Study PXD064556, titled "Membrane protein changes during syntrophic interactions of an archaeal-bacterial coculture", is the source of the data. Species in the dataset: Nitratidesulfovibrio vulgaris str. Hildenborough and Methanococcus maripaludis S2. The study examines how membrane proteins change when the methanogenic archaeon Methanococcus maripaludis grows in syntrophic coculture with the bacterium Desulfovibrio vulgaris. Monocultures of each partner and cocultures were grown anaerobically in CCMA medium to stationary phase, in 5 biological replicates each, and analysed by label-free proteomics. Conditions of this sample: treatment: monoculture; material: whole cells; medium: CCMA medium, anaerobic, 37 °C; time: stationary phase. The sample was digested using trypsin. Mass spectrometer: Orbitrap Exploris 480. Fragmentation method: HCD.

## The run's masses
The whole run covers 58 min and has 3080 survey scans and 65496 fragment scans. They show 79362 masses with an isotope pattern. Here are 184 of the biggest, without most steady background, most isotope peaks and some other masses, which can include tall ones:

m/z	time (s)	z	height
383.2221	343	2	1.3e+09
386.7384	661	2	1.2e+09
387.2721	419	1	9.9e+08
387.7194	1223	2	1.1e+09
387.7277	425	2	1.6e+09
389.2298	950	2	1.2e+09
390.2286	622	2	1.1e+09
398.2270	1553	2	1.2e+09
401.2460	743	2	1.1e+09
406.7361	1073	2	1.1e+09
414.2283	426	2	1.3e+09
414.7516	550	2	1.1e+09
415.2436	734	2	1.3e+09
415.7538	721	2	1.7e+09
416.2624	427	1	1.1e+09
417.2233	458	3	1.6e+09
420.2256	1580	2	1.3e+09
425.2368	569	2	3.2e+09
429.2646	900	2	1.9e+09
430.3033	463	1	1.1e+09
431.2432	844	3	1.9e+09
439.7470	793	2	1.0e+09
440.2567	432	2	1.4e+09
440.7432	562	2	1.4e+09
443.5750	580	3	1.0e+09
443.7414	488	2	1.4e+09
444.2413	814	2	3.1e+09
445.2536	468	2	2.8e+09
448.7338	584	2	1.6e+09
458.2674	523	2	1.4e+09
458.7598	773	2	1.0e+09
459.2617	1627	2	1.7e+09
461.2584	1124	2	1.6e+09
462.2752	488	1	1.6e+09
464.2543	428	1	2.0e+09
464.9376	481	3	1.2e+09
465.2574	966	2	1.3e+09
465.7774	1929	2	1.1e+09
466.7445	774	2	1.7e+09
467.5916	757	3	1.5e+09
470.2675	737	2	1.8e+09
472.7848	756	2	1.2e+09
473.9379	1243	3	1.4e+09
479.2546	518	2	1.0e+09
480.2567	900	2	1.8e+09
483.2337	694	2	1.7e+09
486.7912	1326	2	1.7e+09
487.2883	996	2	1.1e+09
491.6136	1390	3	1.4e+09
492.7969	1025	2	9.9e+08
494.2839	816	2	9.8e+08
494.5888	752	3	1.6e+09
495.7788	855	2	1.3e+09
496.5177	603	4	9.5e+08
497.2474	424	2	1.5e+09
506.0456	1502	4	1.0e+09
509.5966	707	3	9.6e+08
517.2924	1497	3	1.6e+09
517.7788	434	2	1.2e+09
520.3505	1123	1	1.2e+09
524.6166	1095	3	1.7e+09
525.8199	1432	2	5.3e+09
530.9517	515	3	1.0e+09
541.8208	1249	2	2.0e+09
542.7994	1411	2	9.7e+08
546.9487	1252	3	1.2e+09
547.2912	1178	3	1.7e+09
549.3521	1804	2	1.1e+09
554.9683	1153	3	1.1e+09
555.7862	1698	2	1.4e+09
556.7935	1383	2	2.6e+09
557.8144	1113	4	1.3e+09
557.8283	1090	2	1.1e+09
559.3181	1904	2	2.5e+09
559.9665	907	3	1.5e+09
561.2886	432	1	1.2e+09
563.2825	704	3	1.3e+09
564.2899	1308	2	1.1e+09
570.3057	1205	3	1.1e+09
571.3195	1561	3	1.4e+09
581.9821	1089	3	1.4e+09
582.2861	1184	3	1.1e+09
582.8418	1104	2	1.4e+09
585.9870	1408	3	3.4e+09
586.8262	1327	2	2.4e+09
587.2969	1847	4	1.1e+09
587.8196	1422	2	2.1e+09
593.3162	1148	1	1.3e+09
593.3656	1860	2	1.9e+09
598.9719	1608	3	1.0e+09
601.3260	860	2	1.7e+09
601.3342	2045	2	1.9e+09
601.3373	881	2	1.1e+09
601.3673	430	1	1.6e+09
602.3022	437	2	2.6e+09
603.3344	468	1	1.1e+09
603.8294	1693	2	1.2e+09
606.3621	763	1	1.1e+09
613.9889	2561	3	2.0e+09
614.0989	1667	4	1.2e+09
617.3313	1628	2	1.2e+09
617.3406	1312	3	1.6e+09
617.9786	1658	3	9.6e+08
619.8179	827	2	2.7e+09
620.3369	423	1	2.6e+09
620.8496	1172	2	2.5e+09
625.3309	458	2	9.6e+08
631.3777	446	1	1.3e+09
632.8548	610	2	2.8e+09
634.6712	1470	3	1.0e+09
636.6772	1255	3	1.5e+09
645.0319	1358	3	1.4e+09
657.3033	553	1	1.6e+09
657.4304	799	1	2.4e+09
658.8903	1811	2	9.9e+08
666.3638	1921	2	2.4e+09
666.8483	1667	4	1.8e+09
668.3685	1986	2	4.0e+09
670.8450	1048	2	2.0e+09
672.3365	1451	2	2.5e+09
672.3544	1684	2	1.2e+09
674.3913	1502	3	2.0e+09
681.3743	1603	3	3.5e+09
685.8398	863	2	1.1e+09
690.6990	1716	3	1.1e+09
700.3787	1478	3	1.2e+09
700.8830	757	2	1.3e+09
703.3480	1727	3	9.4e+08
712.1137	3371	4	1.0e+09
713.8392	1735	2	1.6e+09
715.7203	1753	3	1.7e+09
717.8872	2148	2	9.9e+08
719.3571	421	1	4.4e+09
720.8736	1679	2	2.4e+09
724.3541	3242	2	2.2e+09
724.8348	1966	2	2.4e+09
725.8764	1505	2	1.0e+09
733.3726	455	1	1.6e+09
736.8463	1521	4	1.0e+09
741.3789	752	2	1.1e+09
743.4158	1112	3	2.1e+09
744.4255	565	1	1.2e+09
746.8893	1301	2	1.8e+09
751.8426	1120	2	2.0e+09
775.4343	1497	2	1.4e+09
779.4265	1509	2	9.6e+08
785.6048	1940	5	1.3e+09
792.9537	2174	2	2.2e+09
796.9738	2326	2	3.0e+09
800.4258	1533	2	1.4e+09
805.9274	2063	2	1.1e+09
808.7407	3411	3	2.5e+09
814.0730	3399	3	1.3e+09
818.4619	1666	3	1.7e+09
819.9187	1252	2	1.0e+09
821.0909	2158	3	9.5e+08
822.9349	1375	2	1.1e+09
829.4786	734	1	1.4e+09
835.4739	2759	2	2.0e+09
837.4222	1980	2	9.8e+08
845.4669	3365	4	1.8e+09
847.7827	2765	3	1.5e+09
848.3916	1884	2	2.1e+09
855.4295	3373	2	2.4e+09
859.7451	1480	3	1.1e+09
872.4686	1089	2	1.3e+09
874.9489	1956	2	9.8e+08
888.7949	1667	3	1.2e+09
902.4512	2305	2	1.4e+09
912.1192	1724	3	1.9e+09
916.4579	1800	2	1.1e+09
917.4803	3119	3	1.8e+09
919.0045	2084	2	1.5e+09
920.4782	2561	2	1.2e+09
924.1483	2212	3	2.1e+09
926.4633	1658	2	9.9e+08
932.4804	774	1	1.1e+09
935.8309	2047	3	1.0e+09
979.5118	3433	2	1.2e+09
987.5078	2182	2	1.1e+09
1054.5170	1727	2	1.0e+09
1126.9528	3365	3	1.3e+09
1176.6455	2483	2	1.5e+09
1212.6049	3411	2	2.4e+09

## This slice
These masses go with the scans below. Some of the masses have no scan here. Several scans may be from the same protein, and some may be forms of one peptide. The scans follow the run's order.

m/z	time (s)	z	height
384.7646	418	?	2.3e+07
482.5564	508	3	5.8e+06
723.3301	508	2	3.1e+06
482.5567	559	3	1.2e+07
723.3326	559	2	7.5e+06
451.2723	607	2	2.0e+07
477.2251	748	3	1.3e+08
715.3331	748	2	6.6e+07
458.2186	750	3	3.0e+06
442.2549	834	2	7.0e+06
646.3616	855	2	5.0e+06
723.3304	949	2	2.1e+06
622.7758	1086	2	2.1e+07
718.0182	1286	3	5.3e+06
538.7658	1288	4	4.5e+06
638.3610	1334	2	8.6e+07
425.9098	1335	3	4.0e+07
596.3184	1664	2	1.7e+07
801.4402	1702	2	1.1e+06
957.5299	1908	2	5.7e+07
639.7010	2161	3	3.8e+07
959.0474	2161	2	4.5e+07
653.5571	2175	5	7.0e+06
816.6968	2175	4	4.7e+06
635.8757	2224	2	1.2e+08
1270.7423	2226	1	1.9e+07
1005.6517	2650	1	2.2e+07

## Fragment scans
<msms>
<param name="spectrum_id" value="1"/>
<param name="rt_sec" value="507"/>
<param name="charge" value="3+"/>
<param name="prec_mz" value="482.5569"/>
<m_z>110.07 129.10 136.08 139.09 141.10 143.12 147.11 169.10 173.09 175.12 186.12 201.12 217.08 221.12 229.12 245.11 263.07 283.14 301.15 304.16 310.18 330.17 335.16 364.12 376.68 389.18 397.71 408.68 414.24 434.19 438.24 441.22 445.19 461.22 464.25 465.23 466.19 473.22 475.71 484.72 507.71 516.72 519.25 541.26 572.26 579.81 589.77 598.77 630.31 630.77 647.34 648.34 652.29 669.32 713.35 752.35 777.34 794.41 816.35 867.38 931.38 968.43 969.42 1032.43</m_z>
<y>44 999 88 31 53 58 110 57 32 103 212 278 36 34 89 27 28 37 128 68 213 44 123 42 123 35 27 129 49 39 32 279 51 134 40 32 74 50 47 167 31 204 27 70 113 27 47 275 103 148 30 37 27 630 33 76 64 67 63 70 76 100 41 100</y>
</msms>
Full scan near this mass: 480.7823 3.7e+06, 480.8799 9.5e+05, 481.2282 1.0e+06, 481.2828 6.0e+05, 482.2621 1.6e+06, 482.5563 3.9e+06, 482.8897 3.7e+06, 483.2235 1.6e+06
Best candidate: GKDITDM(ox)PMHER (prob. 99%)
From: ABC transporter ATP-binding protein (MMP1168, Q6LY25)
Assigned peaks:
110.07  imm(H)
169.10  b2-17
175.12  y1
186.12  b2
201.12  int DI-28
217.08  int TD
221.12  y3^2
229.12  int DI
263.07  int DM(ox)
283.14  b3-18
301.15  b3
304.16  y2
330.17  int DIT
335.16  y5^2
364.12  int TDM(ox)
376.68  y6-64^2
389.18  b7^2
408.68  y6^2
414.24  b4
434.19  y7-64^2
441.22  y3
445.19  int DITD
461.22  precursor-64^3
466.19  y7^2
484.72  y8-64^2
507.71  y8-18^2
516.72  y8^2
572.26  y4
598.77  y10-64^2
630.31  b6
630.77  y10^2
652.29  y5-17
669.32  y5
713.35  b7-64
752.35  y6-64
777.34  b7
816.35  y6
867.38  y7-64
931.38  y7
968.43  y8-64
1032.43  y8

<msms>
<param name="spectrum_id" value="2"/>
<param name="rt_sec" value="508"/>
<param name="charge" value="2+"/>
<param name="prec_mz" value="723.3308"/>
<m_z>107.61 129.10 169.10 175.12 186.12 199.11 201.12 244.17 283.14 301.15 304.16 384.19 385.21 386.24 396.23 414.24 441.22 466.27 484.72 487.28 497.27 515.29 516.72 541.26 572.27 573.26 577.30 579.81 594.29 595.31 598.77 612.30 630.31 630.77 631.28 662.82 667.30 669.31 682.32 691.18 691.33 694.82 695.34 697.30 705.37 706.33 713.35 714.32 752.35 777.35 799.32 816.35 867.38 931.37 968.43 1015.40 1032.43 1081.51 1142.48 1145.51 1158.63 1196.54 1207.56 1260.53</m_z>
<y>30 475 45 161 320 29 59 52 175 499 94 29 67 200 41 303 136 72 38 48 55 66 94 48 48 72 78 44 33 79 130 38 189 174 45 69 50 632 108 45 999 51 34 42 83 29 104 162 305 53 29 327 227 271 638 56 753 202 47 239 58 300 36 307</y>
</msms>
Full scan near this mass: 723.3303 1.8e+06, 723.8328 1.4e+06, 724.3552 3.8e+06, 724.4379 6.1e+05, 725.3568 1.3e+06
The same neutral mass as scan 1, at another charge and at about the same time. Shared peaks include that scan's y3, y4, y5, y6, y7, y8, y8^2 and y10^2.
Best candidate: GKDITDM(ox)PMHER (prob. 99%)
From: ABC transporter ATP-binding protein (MMP1168, Q6LY25)
Assigned peaks:
169.10  b2-17
175.12  y1
186.12  b2
283.14  b3-18
301.15  b3
304.16  y2
386.24  a4
396.23  b4-18
414.24  b4
441.22  y3
484.72  y8-64^2
497.27  b5-18
515.29  b5
516.72  y8^2
541.26  y9-64^2
572.27  y4
573.26  y9^2
598.77  y10-64^2
612.30  b6-18
630.31  b6
630.77  y10^2
662.82  y11-64^2
669.31  y5
691.33  precursor-64^2
694.82  y11^2
713.35  b7-64
714.32  precursor-18^2
752.35  y6-64
777.35  b7
799.32  y6-17
816.35  y6
867.38  y7-64
931.37  y7
968.43  y8-64
1015.40  y8-17
1032.43  y8
1081.51  y9-64
1145.51  y9
1196.54  y10-64
1260.53  y10

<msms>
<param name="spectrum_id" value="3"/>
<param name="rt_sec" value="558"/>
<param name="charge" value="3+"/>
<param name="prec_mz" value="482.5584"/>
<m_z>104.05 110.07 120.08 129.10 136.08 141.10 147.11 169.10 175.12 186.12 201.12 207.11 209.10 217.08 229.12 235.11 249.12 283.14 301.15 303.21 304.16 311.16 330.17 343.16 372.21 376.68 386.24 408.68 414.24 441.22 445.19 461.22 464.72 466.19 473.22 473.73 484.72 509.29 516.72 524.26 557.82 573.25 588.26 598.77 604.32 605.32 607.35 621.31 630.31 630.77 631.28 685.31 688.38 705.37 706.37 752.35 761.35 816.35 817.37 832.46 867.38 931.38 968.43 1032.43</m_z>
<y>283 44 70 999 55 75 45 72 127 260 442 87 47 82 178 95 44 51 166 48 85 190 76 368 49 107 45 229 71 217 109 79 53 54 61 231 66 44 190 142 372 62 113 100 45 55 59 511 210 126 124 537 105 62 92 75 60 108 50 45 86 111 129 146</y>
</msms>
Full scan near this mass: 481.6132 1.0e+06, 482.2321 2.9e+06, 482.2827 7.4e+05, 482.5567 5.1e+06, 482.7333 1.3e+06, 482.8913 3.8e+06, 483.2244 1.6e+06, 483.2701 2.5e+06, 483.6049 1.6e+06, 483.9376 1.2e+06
Same precursor as scan 1. A modification may sit on another residue here, which would move the fragments between the two sites. Recurring here: scan 1's y3, y6, y6^2, y7, y7^2, y8, y8^2 and y10^2.
Best candidate: GKDITDMPM(ox)HER (prob. 99%)
From: ABC transporter ATP-binding protein (MMP1168, Q6LY25)
Assigned peaks:
104.05  imm(M)
110.07  imm(H)
169.10  b2-17
175.12  y1
186.12  b2
201.12  int DI-28
217.08  int TD
229.12  int DI
283.14  b3-18
301.15  b3
304.16  y2
311.16  y5-64^2
330.17  int DIT
343.16  y5^2
376.68  y6-64^2
386.24  a4
408.68  y6^2
414.24  b4
441.22  y3
445.19  int DITD
461.22  precursor-64^3
466.19  y7^2
484.72  y8-64^2
516.72  y8^2
524.26  y4-64
573.25  y9^2
588.26  y4
598.77  y10-64^2
621.31  y5-64
630.31  b6
630.77  y10^2
685.31  y5
752.35  y6-64
761.35  b7
816.35  y6
867.38  y7-64
931.38  y7
968.43  y8-64
1032.43  y8

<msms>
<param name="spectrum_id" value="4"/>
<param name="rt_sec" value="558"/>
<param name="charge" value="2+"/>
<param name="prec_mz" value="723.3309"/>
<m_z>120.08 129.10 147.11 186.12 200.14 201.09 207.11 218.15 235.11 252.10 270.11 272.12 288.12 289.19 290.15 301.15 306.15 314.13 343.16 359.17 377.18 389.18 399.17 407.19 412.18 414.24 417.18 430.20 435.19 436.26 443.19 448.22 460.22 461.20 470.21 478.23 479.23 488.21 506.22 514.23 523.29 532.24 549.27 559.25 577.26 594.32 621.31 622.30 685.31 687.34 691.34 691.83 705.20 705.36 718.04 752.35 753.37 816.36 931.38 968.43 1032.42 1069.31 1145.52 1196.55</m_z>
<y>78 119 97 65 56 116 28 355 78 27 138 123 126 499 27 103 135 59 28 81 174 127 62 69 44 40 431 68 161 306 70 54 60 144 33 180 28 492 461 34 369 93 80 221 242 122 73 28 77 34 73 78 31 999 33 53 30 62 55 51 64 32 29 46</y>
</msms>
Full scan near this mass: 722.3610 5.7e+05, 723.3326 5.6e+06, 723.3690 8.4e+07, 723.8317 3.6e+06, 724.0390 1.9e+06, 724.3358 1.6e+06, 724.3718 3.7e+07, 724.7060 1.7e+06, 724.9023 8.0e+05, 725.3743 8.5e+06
Same precursor as scan 2. A modification may sit on another residue here, which would move the fragments between the two sites. The peaks in common include that scan's b2, b3, b4, y6, y7, y8 and y9.
Best candidate: GKDITDMPM(ox)HER (prob. 90%)
From: ABC transporter ATP-binding protein (MMP1168, Q6LY25)
Assigned peaks:
186.12  b2
301.15  b3
414.24  b4
621.31  y5-64
685.31  y5
691.34  precursor-64^2
752.35  y6-64
816.36  y6
931.38  y7
968.43  y8-64
1032.42  y8
1145.52  y9
1196.55  y10-64

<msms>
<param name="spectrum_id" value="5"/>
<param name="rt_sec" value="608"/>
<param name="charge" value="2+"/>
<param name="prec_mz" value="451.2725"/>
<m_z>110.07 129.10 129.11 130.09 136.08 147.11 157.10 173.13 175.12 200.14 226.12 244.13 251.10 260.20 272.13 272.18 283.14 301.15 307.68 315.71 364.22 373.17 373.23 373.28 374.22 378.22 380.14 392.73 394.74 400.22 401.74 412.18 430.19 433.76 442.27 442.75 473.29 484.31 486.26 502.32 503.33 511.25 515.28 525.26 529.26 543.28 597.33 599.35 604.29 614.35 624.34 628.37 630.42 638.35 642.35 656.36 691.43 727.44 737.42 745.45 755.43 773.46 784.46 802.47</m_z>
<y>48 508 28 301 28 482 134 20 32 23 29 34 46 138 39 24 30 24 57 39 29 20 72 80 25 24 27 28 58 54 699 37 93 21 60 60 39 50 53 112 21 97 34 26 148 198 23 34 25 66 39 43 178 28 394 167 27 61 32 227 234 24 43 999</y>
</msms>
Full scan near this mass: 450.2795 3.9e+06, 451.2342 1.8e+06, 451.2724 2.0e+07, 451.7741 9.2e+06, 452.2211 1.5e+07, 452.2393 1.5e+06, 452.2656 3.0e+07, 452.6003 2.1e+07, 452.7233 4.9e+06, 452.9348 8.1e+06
Best candidate: VGDKEILK (prob. 99%)
From: ABC transporter ATP-binding protein (MMP1168, Q6LY25)
Assigned peaks:
129.10  a2
130.09  y1-17
147.11  y1
157.10  b2
244.13  a3
260.20  y2
272.13  b3
301.15  int GDK
315.71  y5^2
364.22  y6-18^2
373.17  int DKE
373.23  y6^2
373.28  y3
378.22  b7^2
392.73  y7-18^2
400.22  b4
401.74  y7^2
430.19  int GDKE
442.27  precursor-18^2
484.31  y4-18
486.26  int DKEI
502.32  y4
511.25  b5-18
529.26  b5
614.35  a6
624.34  b6-18
630.42  y5
642.35  b6
727.44  y6-18
737.42  b7-18
745.45  y6
755.43  b7
784.46  y7-18
802.47  y7

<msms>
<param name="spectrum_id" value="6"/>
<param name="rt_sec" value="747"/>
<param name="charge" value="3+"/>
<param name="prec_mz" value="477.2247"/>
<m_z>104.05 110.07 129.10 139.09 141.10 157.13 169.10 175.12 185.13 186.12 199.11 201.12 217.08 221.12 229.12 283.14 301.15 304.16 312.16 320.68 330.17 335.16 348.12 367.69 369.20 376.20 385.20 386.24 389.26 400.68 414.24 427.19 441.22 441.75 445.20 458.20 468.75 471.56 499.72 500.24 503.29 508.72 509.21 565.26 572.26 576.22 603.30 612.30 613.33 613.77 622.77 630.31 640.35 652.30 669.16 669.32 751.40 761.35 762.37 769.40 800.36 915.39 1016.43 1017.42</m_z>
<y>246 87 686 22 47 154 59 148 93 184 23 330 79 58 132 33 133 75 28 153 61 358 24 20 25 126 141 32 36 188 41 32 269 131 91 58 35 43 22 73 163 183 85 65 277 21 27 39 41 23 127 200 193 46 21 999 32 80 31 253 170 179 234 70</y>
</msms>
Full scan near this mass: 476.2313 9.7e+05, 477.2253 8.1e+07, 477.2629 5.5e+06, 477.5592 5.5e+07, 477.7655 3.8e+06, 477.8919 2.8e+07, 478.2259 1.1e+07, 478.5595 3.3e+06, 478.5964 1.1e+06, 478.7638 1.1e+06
Relative to scan 2, this peptide measures about 15.99 Da lighter. Shared peaks include that scan's b3, b4, b6, y1, y2, y3, y4 and y5. Moved by the same mass, divided by the ion's charge: scan 2's b7 to 761.35, y6 to 800.36, y7 to 915.39, y8 to 1016.43, y8^2 to 508.72.
Best candidate: GKDITDMPMHER (prob. 99%)
From: ABC transporter ATP-binding protein (MMP1168, Q6LY25)
Assigned peaks:
104.05  imm(M)
110.07  imm(H)
169.10  b2-17
175.12  y1
186.12  b2
199.11  b4-17^2
201.12  int DI-28
217.08  int TD
221.12  y3^2
229.12  int DI
283.14  b3-18
301.15  b3
304.16  y2
312.16  int DIT-18
330.17  int DIT
335.16  y5^2
348.12  int TDM
386.24  a4
400.68  y6^2
414.24  b4
441.22  y3
445.20  int DITD
458.20  y7^2
499.72  y8-18^2
508.72  y8^2
565.26  y9^2
572.26  y4
612.30  b6-18
613.77  y10-18^2
622.77  y10^2
630.31  b6
669.32  y5
761.35  b7
800.36  y6
915.39  y7
1016.43  y8

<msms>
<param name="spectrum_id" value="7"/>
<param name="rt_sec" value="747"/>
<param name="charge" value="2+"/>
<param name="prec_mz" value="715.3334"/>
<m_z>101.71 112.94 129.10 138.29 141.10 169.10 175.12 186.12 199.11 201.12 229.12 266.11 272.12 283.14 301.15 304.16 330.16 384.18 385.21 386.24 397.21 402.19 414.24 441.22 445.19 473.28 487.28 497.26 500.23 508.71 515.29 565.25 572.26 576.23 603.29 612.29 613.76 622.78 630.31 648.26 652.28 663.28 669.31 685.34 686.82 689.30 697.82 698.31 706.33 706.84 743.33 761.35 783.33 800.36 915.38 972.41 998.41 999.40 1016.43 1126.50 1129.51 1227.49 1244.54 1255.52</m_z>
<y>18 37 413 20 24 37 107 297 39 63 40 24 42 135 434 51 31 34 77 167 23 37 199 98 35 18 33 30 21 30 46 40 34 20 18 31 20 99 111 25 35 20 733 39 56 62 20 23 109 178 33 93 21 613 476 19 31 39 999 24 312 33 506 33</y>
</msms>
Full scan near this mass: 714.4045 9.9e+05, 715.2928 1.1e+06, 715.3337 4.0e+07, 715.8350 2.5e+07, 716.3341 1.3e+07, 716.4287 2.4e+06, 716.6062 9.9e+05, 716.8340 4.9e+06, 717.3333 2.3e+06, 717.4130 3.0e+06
Same neutral mass as scan 6, in a different charge state and at about the same time. Recurring here: that scan's y3, y4, y5, y6, y7, y8, y8^2 and y10^2.
Best candidate: GKDITDMPMHER (prob. 99%)
From: ABC transporter ATP-binding protein (MMP1168, Q6LY25)
Assigned peaks:
169.10  b2-17
175.12  y1
186.12  b2
201.12  int DI-28
229.12  int DI
283.14  b3-18
301.15  b3
304.16  y2
330.16  int DIT
386.24  a4
397.21  b4-17
414.24  b4
441.22  y3
508.71  y8^2
515.29  b5
572.26  y4
612.29  b6-18
613.76  y10-18^2
622.78  y10^2
630.31  b6
669.31  y5
686.82  y11^2
706.33  precursor-18^2
706.84  precursor-18^2+i
743.33  b7-18
761.35  b7
783.33  y6-17
800.36  y6
915.38  y7
972.41  b9-17
999.40  y8-17
1016.43  y8
1126.50  b10
1129.51  y9
1244.54  y10

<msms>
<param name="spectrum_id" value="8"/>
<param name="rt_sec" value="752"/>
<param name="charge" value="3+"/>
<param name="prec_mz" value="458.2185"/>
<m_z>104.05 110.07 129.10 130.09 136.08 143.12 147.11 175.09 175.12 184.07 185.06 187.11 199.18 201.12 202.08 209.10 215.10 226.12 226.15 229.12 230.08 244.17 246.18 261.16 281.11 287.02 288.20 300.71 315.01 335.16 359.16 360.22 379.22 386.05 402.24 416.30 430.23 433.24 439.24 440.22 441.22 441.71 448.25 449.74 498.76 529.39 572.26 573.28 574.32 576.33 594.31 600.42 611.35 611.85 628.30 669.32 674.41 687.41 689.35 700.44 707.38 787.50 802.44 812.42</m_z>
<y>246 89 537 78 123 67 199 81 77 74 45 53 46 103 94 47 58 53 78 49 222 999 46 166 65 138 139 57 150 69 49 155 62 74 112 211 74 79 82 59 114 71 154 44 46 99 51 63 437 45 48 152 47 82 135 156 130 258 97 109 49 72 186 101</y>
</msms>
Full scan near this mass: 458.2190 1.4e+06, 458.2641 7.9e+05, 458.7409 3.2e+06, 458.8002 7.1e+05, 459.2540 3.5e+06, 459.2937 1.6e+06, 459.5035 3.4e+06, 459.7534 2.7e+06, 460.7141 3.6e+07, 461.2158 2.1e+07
Against scan 7, the neutral mass is about 57.02 Da lighter. Recurring here: that scan's y1, y3, y4 and y5.
Best candidate: KDITDMPMHER (prob. 90%)
From: ABC transporter ATP-binding protein (MMP1168, Q6LY25)
Assigned peaks:
104.05  imm(M)
110.07  imm(H)
175.12  y1
226.12  b2-18
335.16  y5^2
441.22  y3
572.26  y4
669.32  y5

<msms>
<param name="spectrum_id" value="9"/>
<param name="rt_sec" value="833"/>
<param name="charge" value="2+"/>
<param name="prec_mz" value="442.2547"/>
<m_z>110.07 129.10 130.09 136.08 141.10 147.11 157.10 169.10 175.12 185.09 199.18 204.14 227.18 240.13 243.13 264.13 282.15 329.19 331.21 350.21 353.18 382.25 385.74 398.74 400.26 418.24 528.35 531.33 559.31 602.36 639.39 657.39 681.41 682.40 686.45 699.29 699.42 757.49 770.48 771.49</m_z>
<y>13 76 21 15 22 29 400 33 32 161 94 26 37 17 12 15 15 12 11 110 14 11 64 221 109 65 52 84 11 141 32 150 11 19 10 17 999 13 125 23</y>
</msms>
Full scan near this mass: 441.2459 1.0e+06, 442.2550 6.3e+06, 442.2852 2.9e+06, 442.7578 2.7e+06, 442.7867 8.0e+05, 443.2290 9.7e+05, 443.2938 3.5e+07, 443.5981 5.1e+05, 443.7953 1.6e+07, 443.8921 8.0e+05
Best candidate: SPPAISGVR (prob. 99%)
From: ABC transporter ATP-binding protein (MMP1168, Q6LY25)
Assigned peaks:
141.10  int PA-28
157.10  a2
169.10  int PA
175.12  y1
185.09  b2
264.13  b3-18
282.15  b3
331.21  y3
350.21  y7^2
353.18  b4
398.74  y8^2
418.24  y4
531.33  y5
602.36  y6
681.41  y7-18
682.40  y7-17
699.42  y7

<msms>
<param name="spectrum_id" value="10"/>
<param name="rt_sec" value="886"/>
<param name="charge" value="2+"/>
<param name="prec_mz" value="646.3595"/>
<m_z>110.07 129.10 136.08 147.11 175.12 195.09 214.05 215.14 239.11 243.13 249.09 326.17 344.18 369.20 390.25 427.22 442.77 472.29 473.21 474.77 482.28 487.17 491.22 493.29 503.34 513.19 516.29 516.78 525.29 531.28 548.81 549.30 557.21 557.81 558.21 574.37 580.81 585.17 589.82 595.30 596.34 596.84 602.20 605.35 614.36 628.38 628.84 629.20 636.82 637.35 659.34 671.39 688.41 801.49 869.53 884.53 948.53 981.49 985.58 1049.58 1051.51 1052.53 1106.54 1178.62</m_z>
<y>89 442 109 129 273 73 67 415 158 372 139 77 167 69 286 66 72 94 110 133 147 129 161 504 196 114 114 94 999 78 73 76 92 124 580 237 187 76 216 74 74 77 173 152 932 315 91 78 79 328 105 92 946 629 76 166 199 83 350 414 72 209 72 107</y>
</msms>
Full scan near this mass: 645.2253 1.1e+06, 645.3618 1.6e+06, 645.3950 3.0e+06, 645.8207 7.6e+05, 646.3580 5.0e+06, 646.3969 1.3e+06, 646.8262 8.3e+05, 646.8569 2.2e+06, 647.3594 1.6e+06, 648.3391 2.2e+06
Best candidate: LETM(ox)INAISKR (prob. 99%)
From: ABC transporter ATP-binding protein (MMP1168, Q6LY25)
Assigned peaks:
175.12  y1
215.14  a2
243.13  b2
249.09  int TM(ox)
326.17  b3-18
344.18  b3
390.25  y3
442.77  y8-64^2
473.21  b4-18
474.77  y8^2
491.22  b4
493.29  y9-64^2
503.34  y4
516.29  y9-18^2
516.78  y9-17^2
525.29  y9^2
557.81  y10-64^2
574.37  y5
580.81  y10-18^2
589.82  y10^2
614.36  precursor-64^2
637.35  precursor-18^2
671.39  y6-17
688.41  y6
801.49  y7
884.53  y8-64
948.53  y8
985.58  y9-64
1049.58  y9
1178.62  y10

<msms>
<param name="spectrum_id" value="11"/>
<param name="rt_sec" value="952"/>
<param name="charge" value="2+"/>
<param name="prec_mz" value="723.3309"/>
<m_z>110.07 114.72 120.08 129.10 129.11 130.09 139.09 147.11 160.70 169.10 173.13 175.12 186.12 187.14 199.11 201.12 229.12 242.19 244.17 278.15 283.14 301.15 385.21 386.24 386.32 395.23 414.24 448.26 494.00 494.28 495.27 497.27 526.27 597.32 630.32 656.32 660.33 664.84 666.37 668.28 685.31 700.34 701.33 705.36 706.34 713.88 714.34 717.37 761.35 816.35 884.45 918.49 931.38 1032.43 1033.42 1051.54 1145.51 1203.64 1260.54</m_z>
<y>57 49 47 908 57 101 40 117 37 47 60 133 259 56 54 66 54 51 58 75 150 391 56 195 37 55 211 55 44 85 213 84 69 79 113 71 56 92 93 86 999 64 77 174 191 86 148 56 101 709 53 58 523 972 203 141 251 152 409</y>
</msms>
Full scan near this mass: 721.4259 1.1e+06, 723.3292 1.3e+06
The same precursor as scan 4, but 7 min later. The peaks in common include that scan's b2, b3, b4, y5, y6, y7, y8 and y9.
Best candidate: GKDITDMPM(ox)HER (prob. 99%)
From: ABC transporter ATP-binding protein (MMP1168, Q6LY25)
Assigned peaks:
110.07  imm(H)
129.11  imm(R)
169.10  b2-17
175.12  y1
186.12  b2
283.14  b3-18
301.15  b3
386.24  a4
414.24  b4
497.27  b5-18
630.32  b6
668.28  y5-17
685.31  y5
761.35  b7
816.35  y6
931.38  y7
1032.43  y8
1145.51  y9
1260.54  y10

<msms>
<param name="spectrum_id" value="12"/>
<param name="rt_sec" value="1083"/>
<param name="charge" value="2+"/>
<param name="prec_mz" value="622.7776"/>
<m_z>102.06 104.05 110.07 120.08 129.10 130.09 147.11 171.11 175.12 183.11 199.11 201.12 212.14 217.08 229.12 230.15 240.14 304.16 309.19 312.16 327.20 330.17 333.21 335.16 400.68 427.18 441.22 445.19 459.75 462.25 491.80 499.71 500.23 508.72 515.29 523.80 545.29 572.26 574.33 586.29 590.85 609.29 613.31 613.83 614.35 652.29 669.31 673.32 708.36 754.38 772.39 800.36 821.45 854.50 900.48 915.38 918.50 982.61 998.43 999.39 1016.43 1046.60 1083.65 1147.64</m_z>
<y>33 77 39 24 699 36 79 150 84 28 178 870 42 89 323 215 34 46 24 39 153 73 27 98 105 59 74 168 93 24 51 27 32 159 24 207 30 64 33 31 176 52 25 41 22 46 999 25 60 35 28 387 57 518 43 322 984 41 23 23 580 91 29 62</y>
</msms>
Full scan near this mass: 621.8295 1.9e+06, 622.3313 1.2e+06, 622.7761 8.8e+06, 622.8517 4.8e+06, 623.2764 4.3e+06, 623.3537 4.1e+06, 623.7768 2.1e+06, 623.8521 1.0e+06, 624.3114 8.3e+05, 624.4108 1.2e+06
Relative to scan 8, the neutral mass is about 128.09 Da lighter. Recurring here: that scan's y1, y3, y4, y5 and y5^2.
Best candidate: DITDMPMHER (prob. 99%)
From: ABC transporter ATP-binding protein (MMP1168, Q6LY25)
Assigned peaks:
104.05  imm(M)
110.07  imm(H)
175.12  y1
201.12  a2
217.08  int TD
229.12  b2
304.16  y2
312.16  b3-18
330.17  b3
335.16  y5^2
400.68  y6^2
427.18  b4-18
441.22  y3
445.19  b4
499.71  y8-18^2
508.72  y8^2
572.26  y4
652.29  y5-17
669.31  y5
800.36  y6
915.38  y7
998.43  y8-18
1016.43  y8

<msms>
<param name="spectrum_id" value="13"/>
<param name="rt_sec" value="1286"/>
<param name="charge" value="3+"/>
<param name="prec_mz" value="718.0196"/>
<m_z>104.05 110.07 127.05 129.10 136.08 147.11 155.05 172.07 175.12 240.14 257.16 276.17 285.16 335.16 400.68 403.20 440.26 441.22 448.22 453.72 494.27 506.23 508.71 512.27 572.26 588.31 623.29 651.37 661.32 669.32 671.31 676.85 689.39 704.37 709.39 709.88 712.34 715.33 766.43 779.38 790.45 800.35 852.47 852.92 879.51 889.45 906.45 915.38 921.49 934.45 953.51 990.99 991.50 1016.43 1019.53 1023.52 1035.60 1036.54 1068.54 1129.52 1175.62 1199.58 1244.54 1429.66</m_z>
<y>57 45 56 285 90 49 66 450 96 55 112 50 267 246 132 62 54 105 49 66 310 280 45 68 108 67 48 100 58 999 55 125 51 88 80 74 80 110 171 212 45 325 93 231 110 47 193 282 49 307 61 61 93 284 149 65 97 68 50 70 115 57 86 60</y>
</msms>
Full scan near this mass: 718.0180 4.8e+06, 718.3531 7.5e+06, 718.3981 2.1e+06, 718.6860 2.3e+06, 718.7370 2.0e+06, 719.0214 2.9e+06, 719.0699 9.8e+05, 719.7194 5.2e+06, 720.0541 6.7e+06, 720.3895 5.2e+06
Compared with scan 6, this peptide measures about 722.38 Da heavier. The peaks in common include scan 6's y4, y5, y5^2, y6, y6^2, y7, y8 and y8^2. Moved by the same mass: scan 6's b3 to 1023.52 (b9 here).
Best candidate: GNIYFKGKDITDMPMHER (prob. 99%)
From: ABC transporter ATP-binding protein (MMP1168, Q6LY25)
Assigned peaks:
104.05  imm(M)
110.07  imm(H)
136.08  imm(Y)
155.05  b2-17
172.07  b2
175.12  y1
257.16  a3
276.17  int FK
285.16  b3
335.16  y5^2
400.68  y6^2
441.22  y3
448.22  b4
508.71  y8^2
512.27  b9^2
572.26  y4
669.32  y5
676.85  b12^2
712.34  precursor-17^3
715.33  y12^2
779.38  y13^2
800.35  y6
852.92  y14^2
915.38  y7
934.45  y15^2
990.99  y16^2
991.50  y16^2+i
1016.43  y8
1023.52  b9
1129.52  y9
1244.54  y10
1429.66  y12

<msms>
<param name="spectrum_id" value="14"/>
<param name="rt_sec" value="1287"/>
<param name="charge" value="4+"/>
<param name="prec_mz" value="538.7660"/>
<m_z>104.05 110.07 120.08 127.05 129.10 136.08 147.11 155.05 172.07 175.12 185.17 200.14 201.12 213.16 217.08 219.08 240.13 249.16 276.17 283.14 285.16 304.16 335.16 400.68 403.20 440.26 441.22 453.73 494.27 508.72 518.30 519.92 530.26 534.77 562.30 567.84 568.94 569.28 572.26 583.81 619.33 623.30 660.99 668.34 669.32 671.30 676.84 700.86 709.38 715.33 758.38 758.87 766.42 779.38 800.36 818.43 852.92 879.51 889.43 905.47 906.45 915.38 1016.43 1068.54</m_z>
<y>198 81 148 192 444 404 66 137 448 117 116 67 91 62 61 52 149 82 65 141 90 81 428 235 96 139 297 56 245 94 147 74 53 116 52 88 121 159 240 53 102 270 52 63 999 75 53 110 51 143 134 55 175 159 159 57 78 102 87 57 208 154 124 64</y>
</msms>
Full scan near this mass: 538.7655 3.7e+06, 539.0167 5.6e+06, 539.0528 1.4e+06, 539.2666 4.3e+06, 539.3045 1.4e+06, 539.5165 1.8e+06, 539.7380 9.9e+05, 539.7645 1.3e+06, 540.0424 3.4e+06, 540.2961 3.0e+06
The same neutral mass as scan 13, at another charge and at about the same time. The peaks in common include scan 13's y6, y6^2, y7, y8, y8^2, y12^2, y13^2 and y14^2.
Best candidate: GNIYFKGKDITDMPMHER (prob. 99%)
From: ABC transporter ATP-binding protein (MMP1168, Q6LY25)
Assigned peaks:
104.05  imm(M)
110.07  imm(H)
120.08  imm(F)
136.08  imm(Y)
155.05  b2-17
172.07  b2
175.12  y1
217.08  int TD
276.17  int FK
285.16  b3
304.16  y2
335.16  y5^2
400.68  y6^2
441.22  y3
508.72  y8^2
519.92  y13^3
568.94  y14^3
569.28  y14^3+i
572.26  y4
623.30  y15^3
660.99  y16^3
668.34  b12-17^2
669.32  y5
676.84  b12^2
715.33  y12^2
779.38  y13^2
800.36  y6
852.92  y14^2
915.38  y7
1016.43  y8

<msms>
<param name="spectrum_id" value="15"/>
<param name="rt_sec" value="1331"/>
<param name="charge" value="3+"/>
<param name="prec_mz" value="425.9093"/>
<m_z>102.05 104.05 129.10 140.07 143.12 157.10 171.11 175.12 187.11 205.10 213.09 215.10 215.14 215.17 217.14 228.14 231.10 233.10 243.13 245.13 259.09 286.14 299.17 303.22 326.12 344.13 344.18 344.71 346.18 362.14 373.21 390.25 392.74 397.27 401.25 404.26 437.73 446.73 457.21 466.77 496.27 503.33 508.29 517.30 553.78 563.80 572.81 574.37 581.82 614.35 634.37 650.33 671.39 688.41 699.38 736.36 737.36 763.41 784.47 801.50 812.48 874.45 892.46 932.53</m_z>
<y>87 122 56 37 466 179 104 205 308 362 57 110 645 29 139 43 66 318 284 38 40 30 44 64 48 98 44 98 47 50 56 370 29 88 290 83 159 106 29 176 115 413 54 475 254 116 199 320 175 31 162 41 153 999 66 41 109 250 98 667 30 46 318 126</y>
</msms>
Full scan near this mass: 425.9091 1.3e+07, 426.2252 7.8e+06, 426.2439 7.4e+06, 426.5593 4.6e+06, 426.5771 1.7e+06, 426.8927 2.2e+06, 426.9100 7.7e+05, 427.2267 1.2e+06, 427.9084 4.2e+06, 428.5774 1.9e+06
Against scan 10, this peptide measures about 16.00 Da lighter. Shared peaks include that scan's b2, b3, y1, y3, y4, y5, y6 and y7. Moved by the same mass, divided by the ion's charge: that scan's y8 to 932.53, y8^2 to 466.77, y9^2 to 517.30, y10^2 to 581.82.
Best candidate: LETMINAISKR (prob. 99%)
From: ABC transporter ATP-binding protein (MMP1168, Q6LY25)
Assigned peaks:
102.05  imm(E)
104.05  imm(M)
175.12  y1
205.10  int TM-28
213.09  int ET-18
215.14  a2
217.14  int MI-28
228.14  int IN
231.10  int ET
233.10  int TM
243.13  b2
245.13  int MI
299.17  int INA
303.22  y2
344.18  b3
344.71  y6^2
346.18  int TMI
362.14  int ETM
390.25  y3
392.74  y7-17^2
401.25  y7^2
457.21  b4-18
466.77  y8^2
503.33  y4
508.29  y9-18^2
517.30  y9^2
572.81  y10-18^2
574.37  y5
581.82  y10^2
671.39  y6-17
688.41  y6
784.47  y7-17
801.50  y7
932.53  y8
Likely co-fragmented peptide: AVDVEEMVTKR/3 at m/z 426.23, with b2 171.11, b3 286.14, y3 404.26, y5 634.37, y6 763.41, y7 892.46

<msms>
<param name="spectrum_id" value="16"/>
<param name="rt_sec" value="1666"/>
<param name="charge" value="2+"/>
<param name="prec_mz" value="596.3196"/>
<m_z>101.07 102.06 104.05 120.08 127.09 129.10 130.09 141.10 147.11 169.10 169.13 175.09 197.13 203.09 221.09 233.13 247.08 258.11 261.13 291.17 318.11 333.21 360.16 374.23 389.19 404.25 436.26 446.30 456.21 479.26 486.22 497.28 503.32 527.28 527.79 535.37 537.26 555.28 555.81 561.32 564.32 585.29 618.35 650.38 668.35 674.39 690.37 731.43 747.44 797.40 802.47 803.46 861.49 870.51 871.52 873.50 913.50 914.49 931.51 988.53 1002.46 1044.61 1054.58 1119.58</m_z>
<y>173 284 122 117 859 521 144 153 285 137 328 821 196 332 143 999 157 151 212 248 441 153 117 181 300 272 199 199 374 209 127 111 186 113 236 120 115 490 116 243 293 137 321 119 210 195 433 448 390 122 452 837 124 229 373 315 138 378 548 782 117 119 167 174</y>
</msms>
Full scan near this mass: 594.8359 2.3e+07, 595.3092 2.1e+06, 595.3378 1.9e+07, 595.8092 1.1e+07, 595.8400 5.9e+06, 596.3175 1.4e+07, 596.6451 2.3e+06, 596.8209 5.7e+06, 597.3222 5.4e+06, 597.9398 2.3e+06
Best candidate: M(ox)LQIEDLSVK (prob. 99%)
From: ABC transporter ATP-binding protein (MMP1168, Q6LY25)
Assigned peaks:
101.07  imm(Q)
102.06  imm(E)
104.05  imm(M)
129.10  y1-18
130.09  y1-17
147.11  y1
197.13  b2-64
233.13  a2
261.13  b2
333.21  y3
446.30  y4
486.22  int QIED
561.32  y5
564.32  precursor-64^2
690.37  y6
803.46  y7
913.50  y8-18
914.49  y8-17
931.51  y8
1044.61  y9

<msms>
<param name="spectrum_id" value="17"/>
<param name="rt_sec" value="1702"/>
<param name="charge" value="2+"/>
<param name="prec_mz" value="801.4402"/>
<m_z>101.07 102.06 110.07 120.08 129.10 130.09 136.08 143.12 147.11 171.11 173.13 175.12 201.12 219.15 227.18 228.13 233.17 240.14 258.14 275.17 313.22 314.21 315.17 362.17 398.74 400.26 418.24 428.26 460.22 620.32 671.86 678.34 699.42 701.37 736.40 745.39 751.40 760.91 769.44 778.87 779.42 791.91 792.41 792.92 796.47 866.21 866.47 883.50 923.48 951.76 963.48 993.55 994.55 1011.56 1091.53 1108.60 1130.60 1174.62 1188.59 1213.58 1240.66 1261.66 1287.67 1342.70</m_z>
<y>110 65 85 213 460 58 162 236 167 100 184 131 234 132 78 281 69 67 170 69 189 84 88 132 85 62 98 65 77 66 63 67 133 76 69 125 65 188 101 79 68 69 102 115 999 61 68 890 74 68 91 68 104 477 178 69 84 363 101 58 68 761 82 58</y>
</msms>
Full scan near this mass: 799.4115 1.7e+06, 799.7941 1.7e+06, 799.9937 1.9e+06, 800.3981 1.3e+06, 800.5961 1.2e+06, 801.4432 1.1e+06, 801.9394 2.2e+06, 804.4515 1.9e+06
Against scan 9, the neutral mass is about 718.37 Da heavier. Shared peaks include scan 9's y1, y4, y7 and y8^2.
Best candidate: GIGISYQSPPAISGVR (prob. 99%)
From: ABC transporter ATP-binding protein (MMP1168, Q6LY25)
Assigned peaks:
101.07  imm(Q)
136.08  imm(Y)
143.12  a2
171.11  b2
173.13  int IS-28
175.12  y1
201.12  int IS
228.13  b3
240.14  int GIS-18
258.14  int GIS
398.74  y8^2
400.26  a5
418.24  y4
428.26  b5
699.42  y7
701.37  b7-18
792.92  precursor-17^2
796.47  y8
866.47  y9-17
883.50  y9
993.55  y10-18
994.55  y10-17
1011.56  y10
1174.62  y11
1261.66  y12

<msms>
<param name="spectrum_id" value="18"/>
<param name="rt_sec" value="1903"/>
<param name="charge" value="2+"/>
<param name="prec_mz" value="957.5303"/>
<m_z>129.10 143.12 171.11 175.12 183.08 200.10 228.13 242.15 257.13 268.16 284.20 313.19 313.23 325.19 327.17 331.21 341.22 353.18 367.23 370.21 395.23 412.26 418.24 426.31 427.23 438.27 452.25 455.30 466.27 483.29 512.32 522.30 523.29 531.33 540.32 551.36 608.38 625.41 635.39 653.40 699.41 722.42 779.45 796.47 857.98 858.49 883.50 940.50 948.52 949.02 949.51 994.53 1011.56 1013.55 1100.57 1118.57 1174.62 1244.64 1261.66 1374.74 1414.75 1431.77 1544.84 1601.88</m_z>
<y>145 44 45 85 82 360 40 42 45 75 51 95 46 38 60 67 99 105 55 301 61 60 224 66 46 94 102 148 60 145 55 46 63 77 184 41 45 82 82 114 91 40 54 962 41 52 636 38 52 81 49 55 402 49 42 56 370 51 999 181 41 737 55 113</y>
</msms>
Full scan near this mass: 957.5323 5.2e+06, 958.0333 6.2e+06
Relative to scan 17, this peptide measures about 312.18 Da heavier. Recurring here: scan 17's y1, y4, y7, y8, y9, y10, y11 and y12. Moved by the same mass: scan 17's b2 to 483.29 (b5 here), b3 to 540.32 (b6 here).
Best candidate: AQLGIGISYQSPPAISGVR (prob. 99%)
From: ABC transporter ATP-binding protein (MMP1168, Q6LY25)
Assigned peaks:
143.12  int LG-28
171.11  int LG
175.12  y1
183.08  b2-17
200.10  b2
228.13  int GIG
242.15  int QL
284.20  int LGI
313.19  b3
331.21  y3
341.22  int LGIG
353.18  b4-17
370.21  b4
412.26  int QLGI
418.24  y4
455.30  a5
466.27  b5-17
483.29  b5
512.32  a6
522.30  b6-18
523.29  b6-17
531.33  y5
540.32  b6
625.41  a7
635.39  b7-18
653.40  b7
699.41  y7
722.42  b8-18
779.45  y8-17
796.47  y8
857.98  y17^2
858.49  y17^2+i
883.50  y9
948.52  precursor-18^2
949.02  precursor-17^2
994.53  y10-17
1011.56  y10
1013.55  b10-18
1100.57  b11-18
1174.62  y11
1244.64  y12-17
1261.66  y12
1374.74  y13
1431.77  y14
1544.84  y15
1601.88  y16

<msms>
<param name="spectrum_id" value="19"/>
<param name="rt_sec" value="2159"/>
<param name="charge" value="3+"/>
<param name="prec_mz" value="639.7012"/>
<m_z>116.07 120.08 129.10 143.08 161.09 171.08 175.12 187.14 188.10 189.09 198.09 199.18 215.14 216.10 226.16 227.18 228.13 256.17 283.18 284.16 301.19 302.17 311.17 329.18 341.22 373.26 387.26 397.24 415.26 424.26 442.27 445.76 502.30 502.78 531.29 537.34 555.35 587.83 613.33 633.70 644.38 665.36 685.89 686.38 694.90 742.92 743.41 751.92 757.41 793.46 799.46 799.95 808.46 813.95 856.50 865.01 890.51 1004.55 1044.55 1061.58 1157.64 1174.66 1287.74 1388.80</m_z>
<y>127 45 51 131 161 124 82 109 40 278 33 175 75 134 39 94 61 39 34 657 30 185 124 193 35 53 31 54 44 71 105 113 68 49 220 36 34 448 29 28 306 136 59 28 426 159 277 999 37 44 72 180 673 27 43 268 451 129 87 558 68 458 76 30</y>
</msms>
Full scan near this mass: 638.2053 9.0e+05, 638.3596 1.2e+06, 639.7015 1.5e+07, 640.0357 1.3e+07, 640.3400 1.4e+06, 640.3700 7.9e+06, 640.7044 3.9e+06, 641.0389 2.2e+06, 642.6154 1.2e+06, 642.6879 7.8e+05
Best candidate: STLLNTILGNPKYEVVR (prob. 99%)
From: ABC transporter ATP-binding protein (MMP1168, Q6LY25)
Assigned peaks:
161.09  a2
171.08  b2-18
175.12  y1
187.14  int TL-28
188.10  int NT-28
189.09  b2
198.09  int NT-18
199.18  int LL-28
215.14  int TL
216.10  int NT
226.16  int PK
227.18  int LL
228.13  int LN
284.16  b3-18
302.17  b3
311.17  int LNT-18
329.18  int LNT
341.22  int LLN
373.26  y3
387.26  a4
397.24  b4-18
415.26  b4
442.27  int TLLN
445.76  y7^2
502.30  y4
502.78  y8^2
531.29  y9^2
587.83  y10^2
633.70  precursor-18^3
644.38  y11^2
665.36  y5
685.89  y12-18^2
686.38  y12-17^2
694.90  y12^2
742.92  y13-18^2
743.41  y13-17^2
751.92  y13^2
793.46  y6
799.46  y14-18^2
799.95  y14-17^2
808.46  y14^2
813.95  b15-17^2
856.50  y15-17^2
865.01  y15^2
890.51  y7
1004.55  y8
1044.55  y9-17
1061.58  y9
1157.64  y10-17
1174.66  y10
1287.74  y11
1388.80  y12

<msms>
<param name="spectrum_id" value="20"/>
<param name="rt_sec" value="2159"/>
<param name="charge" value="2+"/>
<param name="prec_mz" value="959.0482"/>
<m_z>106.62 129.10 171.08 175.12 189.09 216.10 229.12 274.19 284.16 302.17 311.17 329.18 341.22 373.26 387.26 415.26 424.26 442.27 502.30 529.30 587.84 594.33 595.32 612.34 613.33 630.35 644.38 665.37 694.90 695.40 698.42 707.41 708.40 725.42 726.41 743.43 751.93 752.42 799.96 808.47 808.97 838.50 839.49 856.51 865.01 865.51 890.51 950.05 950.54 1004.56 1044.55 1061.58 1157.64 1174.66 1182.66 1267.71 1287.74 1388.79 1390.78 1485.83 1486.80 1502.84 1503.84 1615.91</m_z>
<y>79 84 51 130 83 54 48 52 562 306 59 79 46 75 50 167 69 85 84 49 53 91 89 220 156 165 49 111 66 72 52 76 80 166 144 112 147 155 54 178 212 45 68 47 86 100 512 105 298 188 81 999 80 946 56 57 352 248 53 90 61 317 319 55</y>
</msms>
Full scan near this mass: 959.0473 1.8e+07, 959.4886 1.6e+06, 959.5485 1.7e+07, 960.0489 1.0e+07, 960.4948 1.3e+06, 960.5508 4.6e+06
Same neutral mass as scan 19, in a different charge state and at about the same time. Recurring here: that scan's y10^2, y11, y11^2, y12, y12^2, y13^2, y14^2 and y15^2.
Best candidate: STLLNTILGNPKYEVVR (prob. 99%)
From: ABC transporter ATP-binding protein (MMP1168, Q6LY25)
Assigned peaks:
171.08  b2-18
175.12  y1
189.09  b2
216.10  int NT
229.12  int EV
274.19  y2
284.16  b3-18
302.17  b3
311.17  int LNT-18
329.18  int LNT
341.22  int LLN
373.26  y3
387.26  a4
415.26  b4
442.27  int TLLN
502.30  y4
529.30  b5
587.84  y10^2
612.34  b6-18
630.35  b6
644.38  y11^2
665.37  y5
694.90  y12^2
695.40  y12^2+i
708.40  b13^2
725.42  b7-18
726.41  b7-17
743.43  b7
751.93  y13^2
752.42  y13^2+i
799.96  y14-17^2
808.47  y14^2
808.97  y14^2+i
838.50  b8-18
839.49  b8-17
856.51  b8
865.01  y15^2
865.51  y15^2+i
890.51  y7
950.05  precursor-18^2
950.54  precursor-17^2
1004.56  y8
1044.55  y9-17
1061.58  y9
1157.64  y10-17
1174.66  y10
1287.74  y11
1388.79  y12
1502.84  y13
1503.84  y13+i
1615.91  y14

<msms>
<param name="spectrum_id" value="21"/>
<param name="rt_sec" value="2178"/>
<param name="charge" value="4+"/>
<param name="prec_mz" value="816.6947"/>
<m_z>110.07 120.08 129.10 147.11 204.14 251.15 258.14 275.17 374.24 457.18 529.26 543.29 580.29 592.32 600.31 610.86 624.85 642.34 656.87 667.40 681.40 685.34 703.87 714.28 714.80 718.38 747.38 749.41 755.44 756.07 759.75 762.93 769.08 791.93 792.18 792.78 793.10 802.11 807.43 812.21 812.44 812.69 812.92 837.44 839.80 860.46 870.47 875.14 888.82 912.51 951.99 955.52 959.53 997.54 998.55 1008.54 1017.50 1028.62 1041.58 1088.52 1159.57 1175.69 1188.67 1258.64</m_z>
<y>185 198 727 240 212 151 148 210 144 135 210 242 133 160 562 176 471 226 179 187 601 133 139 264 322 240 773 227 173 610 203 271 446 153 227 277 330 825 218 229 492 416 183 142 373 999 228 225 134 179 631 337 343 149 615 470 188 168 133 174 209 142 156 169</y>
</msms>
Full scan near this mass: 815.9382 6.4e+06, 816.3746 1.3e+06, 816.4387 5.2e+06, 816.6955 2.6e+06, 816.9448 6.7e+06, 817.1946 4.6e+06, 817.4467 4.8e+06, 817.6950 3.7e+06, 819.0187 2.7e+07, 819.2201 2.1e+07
Compared with scan 5, the neutral mass is about 2362.22 Da heavier. The peaks in common include scan 5's b5, b6, b7 and y1.
Best candidate: VGDKEILKDIHLYIEKGESHVLFGPNGAGK (prob. 99%)
From: ABC transporter ATP-binding protein (MMP1168, Q6LY25)
Assigned peaks:
110.07  imm(H)
120.08  imm(F)
129.10  a2
147.11  y1
204.14  y2
251.15  int IH
258.14  y3-17
275.17  y3
529.26  b5
543.29  y6
592.32  y12^2
600.31  y7
624.85  b11^2
642.34  b6
681.40  b12^2
685.34  y14^2
718.38  y20^3
747.38  y8
755.44  b7
756.07  y21^3
762.93  b13^2
769.08  b20^3
791.93  y29^4
792.18  y29^4+i
802.11  b21^3
812.44  precursor-17^4
812.69  precursor-17^4+i
839.80  b22^3
860.46  y9
870.47  y17^2
888.82  b23^3
912.51  y25^3
951.99  y18^2
955.52  y26^3
959.53  y10
998.55  b9
1008.54  y19^2

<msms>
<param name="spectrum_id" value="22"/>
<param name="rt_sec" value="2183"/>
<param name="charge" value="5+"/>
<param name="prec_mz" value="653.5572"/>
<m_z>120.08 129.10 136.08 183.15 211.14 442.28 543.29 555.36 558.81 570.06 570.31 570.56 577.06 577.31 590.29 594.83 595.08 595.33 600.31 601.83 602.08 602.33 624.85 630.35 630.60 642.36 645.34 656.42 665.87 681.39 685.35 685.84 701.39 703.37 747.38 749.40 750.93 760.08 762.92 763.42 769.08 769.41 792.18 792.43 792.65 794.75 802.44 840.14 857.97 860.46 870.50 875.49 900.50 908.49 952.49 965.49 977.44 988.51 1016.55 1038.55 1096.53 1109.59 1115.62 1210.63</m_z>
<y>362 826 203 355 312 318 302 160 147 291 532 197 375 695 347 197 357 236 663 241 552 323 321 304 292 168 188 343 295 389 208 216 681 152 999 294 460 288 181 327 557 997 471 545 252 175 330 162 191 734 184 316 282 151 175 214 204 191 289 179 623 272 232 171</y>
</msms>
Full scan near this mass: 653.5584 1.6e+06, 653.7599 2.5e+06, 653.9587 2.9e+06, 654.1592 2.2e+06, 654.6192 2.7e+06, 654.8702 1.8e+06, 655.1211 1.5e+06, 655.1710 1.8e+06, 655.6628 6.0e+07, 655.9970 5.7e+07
The same neutral mass as scan 21, in a different charge state and at about the same time. The peaks in common include that scan's b12^2, b13^2, b20^3, y6, y7, y8, y9 and y14^2.
Best candidate: VGDKEILKDIHLYIEKGESHVLFGPNGAGK (prob. 90%)
From: ABC transporter ATP-binding protein (MMP1168, Q6LY25)
Assigned peaks:
120.08  imm(F)
129.10  a2
136.08  imm(Y)
543.29  y6
600.31  y7
624.85  b11^2
642.36  b6
681.39  b12^2
685.35  y14^2
747.38  y8
749.40  y15^2
762.92  b13^2
763.42  b13^2+i
769.08  b20^3
769.41  b20^3+i
860.46  y9
875.49  b15-17^2

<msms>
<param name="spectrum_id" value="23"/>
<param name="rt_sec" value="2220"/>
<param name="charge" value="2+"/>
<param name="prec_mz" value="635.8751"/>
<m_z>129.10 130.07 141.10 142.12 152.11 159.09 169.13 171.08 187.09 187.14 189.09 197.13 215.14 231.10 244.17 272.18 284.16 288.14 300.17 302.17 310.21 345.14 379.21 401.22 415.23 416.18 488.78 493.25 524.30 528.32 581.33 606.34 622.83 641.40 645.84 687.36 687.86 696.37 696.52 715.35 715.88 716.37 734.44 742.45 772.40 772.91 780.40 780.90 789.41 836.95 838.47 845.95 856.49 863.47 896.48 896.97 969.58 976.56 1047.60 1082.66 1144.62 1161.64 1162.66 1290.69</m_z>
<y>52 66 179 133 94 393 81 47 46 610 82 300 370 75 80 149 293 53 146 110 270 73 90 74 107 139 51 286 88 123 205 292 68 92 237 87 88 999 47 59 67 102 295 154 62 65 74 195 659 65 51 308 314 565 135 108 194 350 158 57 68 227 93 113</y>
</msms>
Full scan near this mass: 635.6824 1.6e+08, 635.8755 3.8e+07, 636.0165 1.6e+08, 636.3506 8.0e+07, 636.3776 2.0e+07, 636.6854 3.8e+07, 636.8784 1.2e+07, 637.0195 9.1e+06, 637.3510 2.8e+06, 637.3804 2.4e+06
Relative to scan 19, this peptide measures about 646.35 Da lighter. Recurring here: that scan's b2 and b3. Shifted by that mass: scan 19's y7 to 244.17 (y2 here), y9 to 415.23 (y4 here), y10 to 528.32 (y5 here), y11 to 641.40 (y6 here), y12 to 742.45 (y7 here).
Best candidate: STLLNTILGNPK (prob. 99%)
From: ABC transporter ATP-binding protein (MMP1168, Q6LY25)
Assigned peaks:
129.10  y1-18
171.08  b2-18
189.09  b2
244.17  y2
284.16  b3-18
302.17  b3
415.23  y4
528.32  y5
641.40  y6
742.45  y7
838.47  y8-18
856.49  y8
969.58  y9
1082.66  y10
Likely co-fragmented peptide: LTLWTENAIEKINGRF/3 at m/z 635.68, with b2 215.14, y3 379.21, y4 493.25, y5 606.34, y6 734.44, y7 863.47, y8 976.56, y9 1047.60, y10 1161.64, y11 1290.69

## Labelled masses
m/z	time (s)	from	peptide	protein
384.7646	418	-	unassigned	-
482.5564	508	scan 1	GKDITDM(ox)PMHER	ABC transporter ATP-binding protein (Q6LY25)
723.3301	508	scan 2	GKDITDM(ox)PMHER	ABC transporter ATP-binding protein (Q6LY25)
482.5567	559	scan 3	GKDITDMPM(ox)HER	ABC transporter ATP-binding protein (Q6LY25)
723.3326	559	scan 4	GKDITDMPM(ox)HER	ABC transporter ATP-binding protein (Q6LY25)
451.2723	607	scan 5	VGDKEILK	ABC transporter ATP-binding protein (Q6LY25)
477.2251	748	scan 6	GKDITDMPMHER	ABC transporter ATP-binding protein (Q6LY25)
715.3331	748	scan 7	GKDITDMPMHER	ABC transporter ATP-binding protein (Q6LY25)
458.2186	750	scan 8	KDITDMPMHER	ABC transporter ATP-binding protein (Q6LY25)
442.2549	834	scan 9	SPPAISGVR	ABC transporter ATP-binding protein (Q6LY25)
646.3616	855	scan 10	LETM(ox)INAISKR	ABC transporter ATP-binding protein (Q6LY25)
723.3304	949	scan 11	GKDITDMPM(ox)HER	ABC transporter ATP-binding protein (Q6LY25)
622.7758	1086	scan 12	DITDMPMHER	ABC transporter ATP-binding protein (Q6LY25)
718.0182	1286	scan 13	GNIYFKGKDITDMPMHER	ABC transporter ATP-binding protein (Q6LY25)
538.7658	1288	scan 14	GNIYFKGKDITDMPMHER	ABC transporter ATP-binding protein (Q6LY25)
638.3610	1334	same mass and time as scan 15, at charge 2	LETMINAISKR	ABC transporter ATP-binding protein (Q6LY25)
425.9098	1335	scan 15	LETMINAISKR	ABC transporter ATP-binding protein (Q6LY25)
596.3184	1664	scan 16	M(ox)LQIEDLSVK	ABC transporter ATP-binding protein (Q6LY25)
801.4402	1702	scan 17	GIGISYQSPPAISGVR	ABC transporter ATP-binding protein (Q6LY25)
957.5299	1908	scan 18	AQLGIGISYQSPPAISGVR	ABC transporter ATP-binding protein (Q6LY25)
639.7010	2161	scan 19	STLLNTILGNPKYEVVR	ABC transporter ATP-binding protein (Q6LY25)
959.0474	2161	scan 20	STLLNTILGNPKYEVVR	ABC transporter ATP-binding protein (Q6LY25)
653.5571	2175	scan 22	VGDKEILKDIHLYIEKGESHVLFGPNGAGK	ABC transporter ATP-binding protein (Q6LY25)
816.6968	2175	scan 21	VGDKEILKDIHLYIEKGESHVLFGPNGAGK	ABC transporter ATP-binding protein (Q6LY25)
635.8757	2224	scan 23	STLLNTILGNPK	ABC transporter ATP-binding protein (Q6LY25)
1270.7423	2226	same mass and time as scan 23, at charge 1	STLLNTILGNPK	ABC transporter ATP-binding protein (Q6LY25)
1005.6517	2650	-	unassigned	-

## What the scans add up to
- Scans 1, 2, 3, 4, 5, 6, 7, 8, 9, 10, 11, 12, 13, 14, 15, 16, 17, 18, 19, 20, 21, 22 and 23: 13 peptides of ABC transporter ATP-binding protein (MMP1168, Q6LY25). These scans cover residues 1-105 of its 248 residues.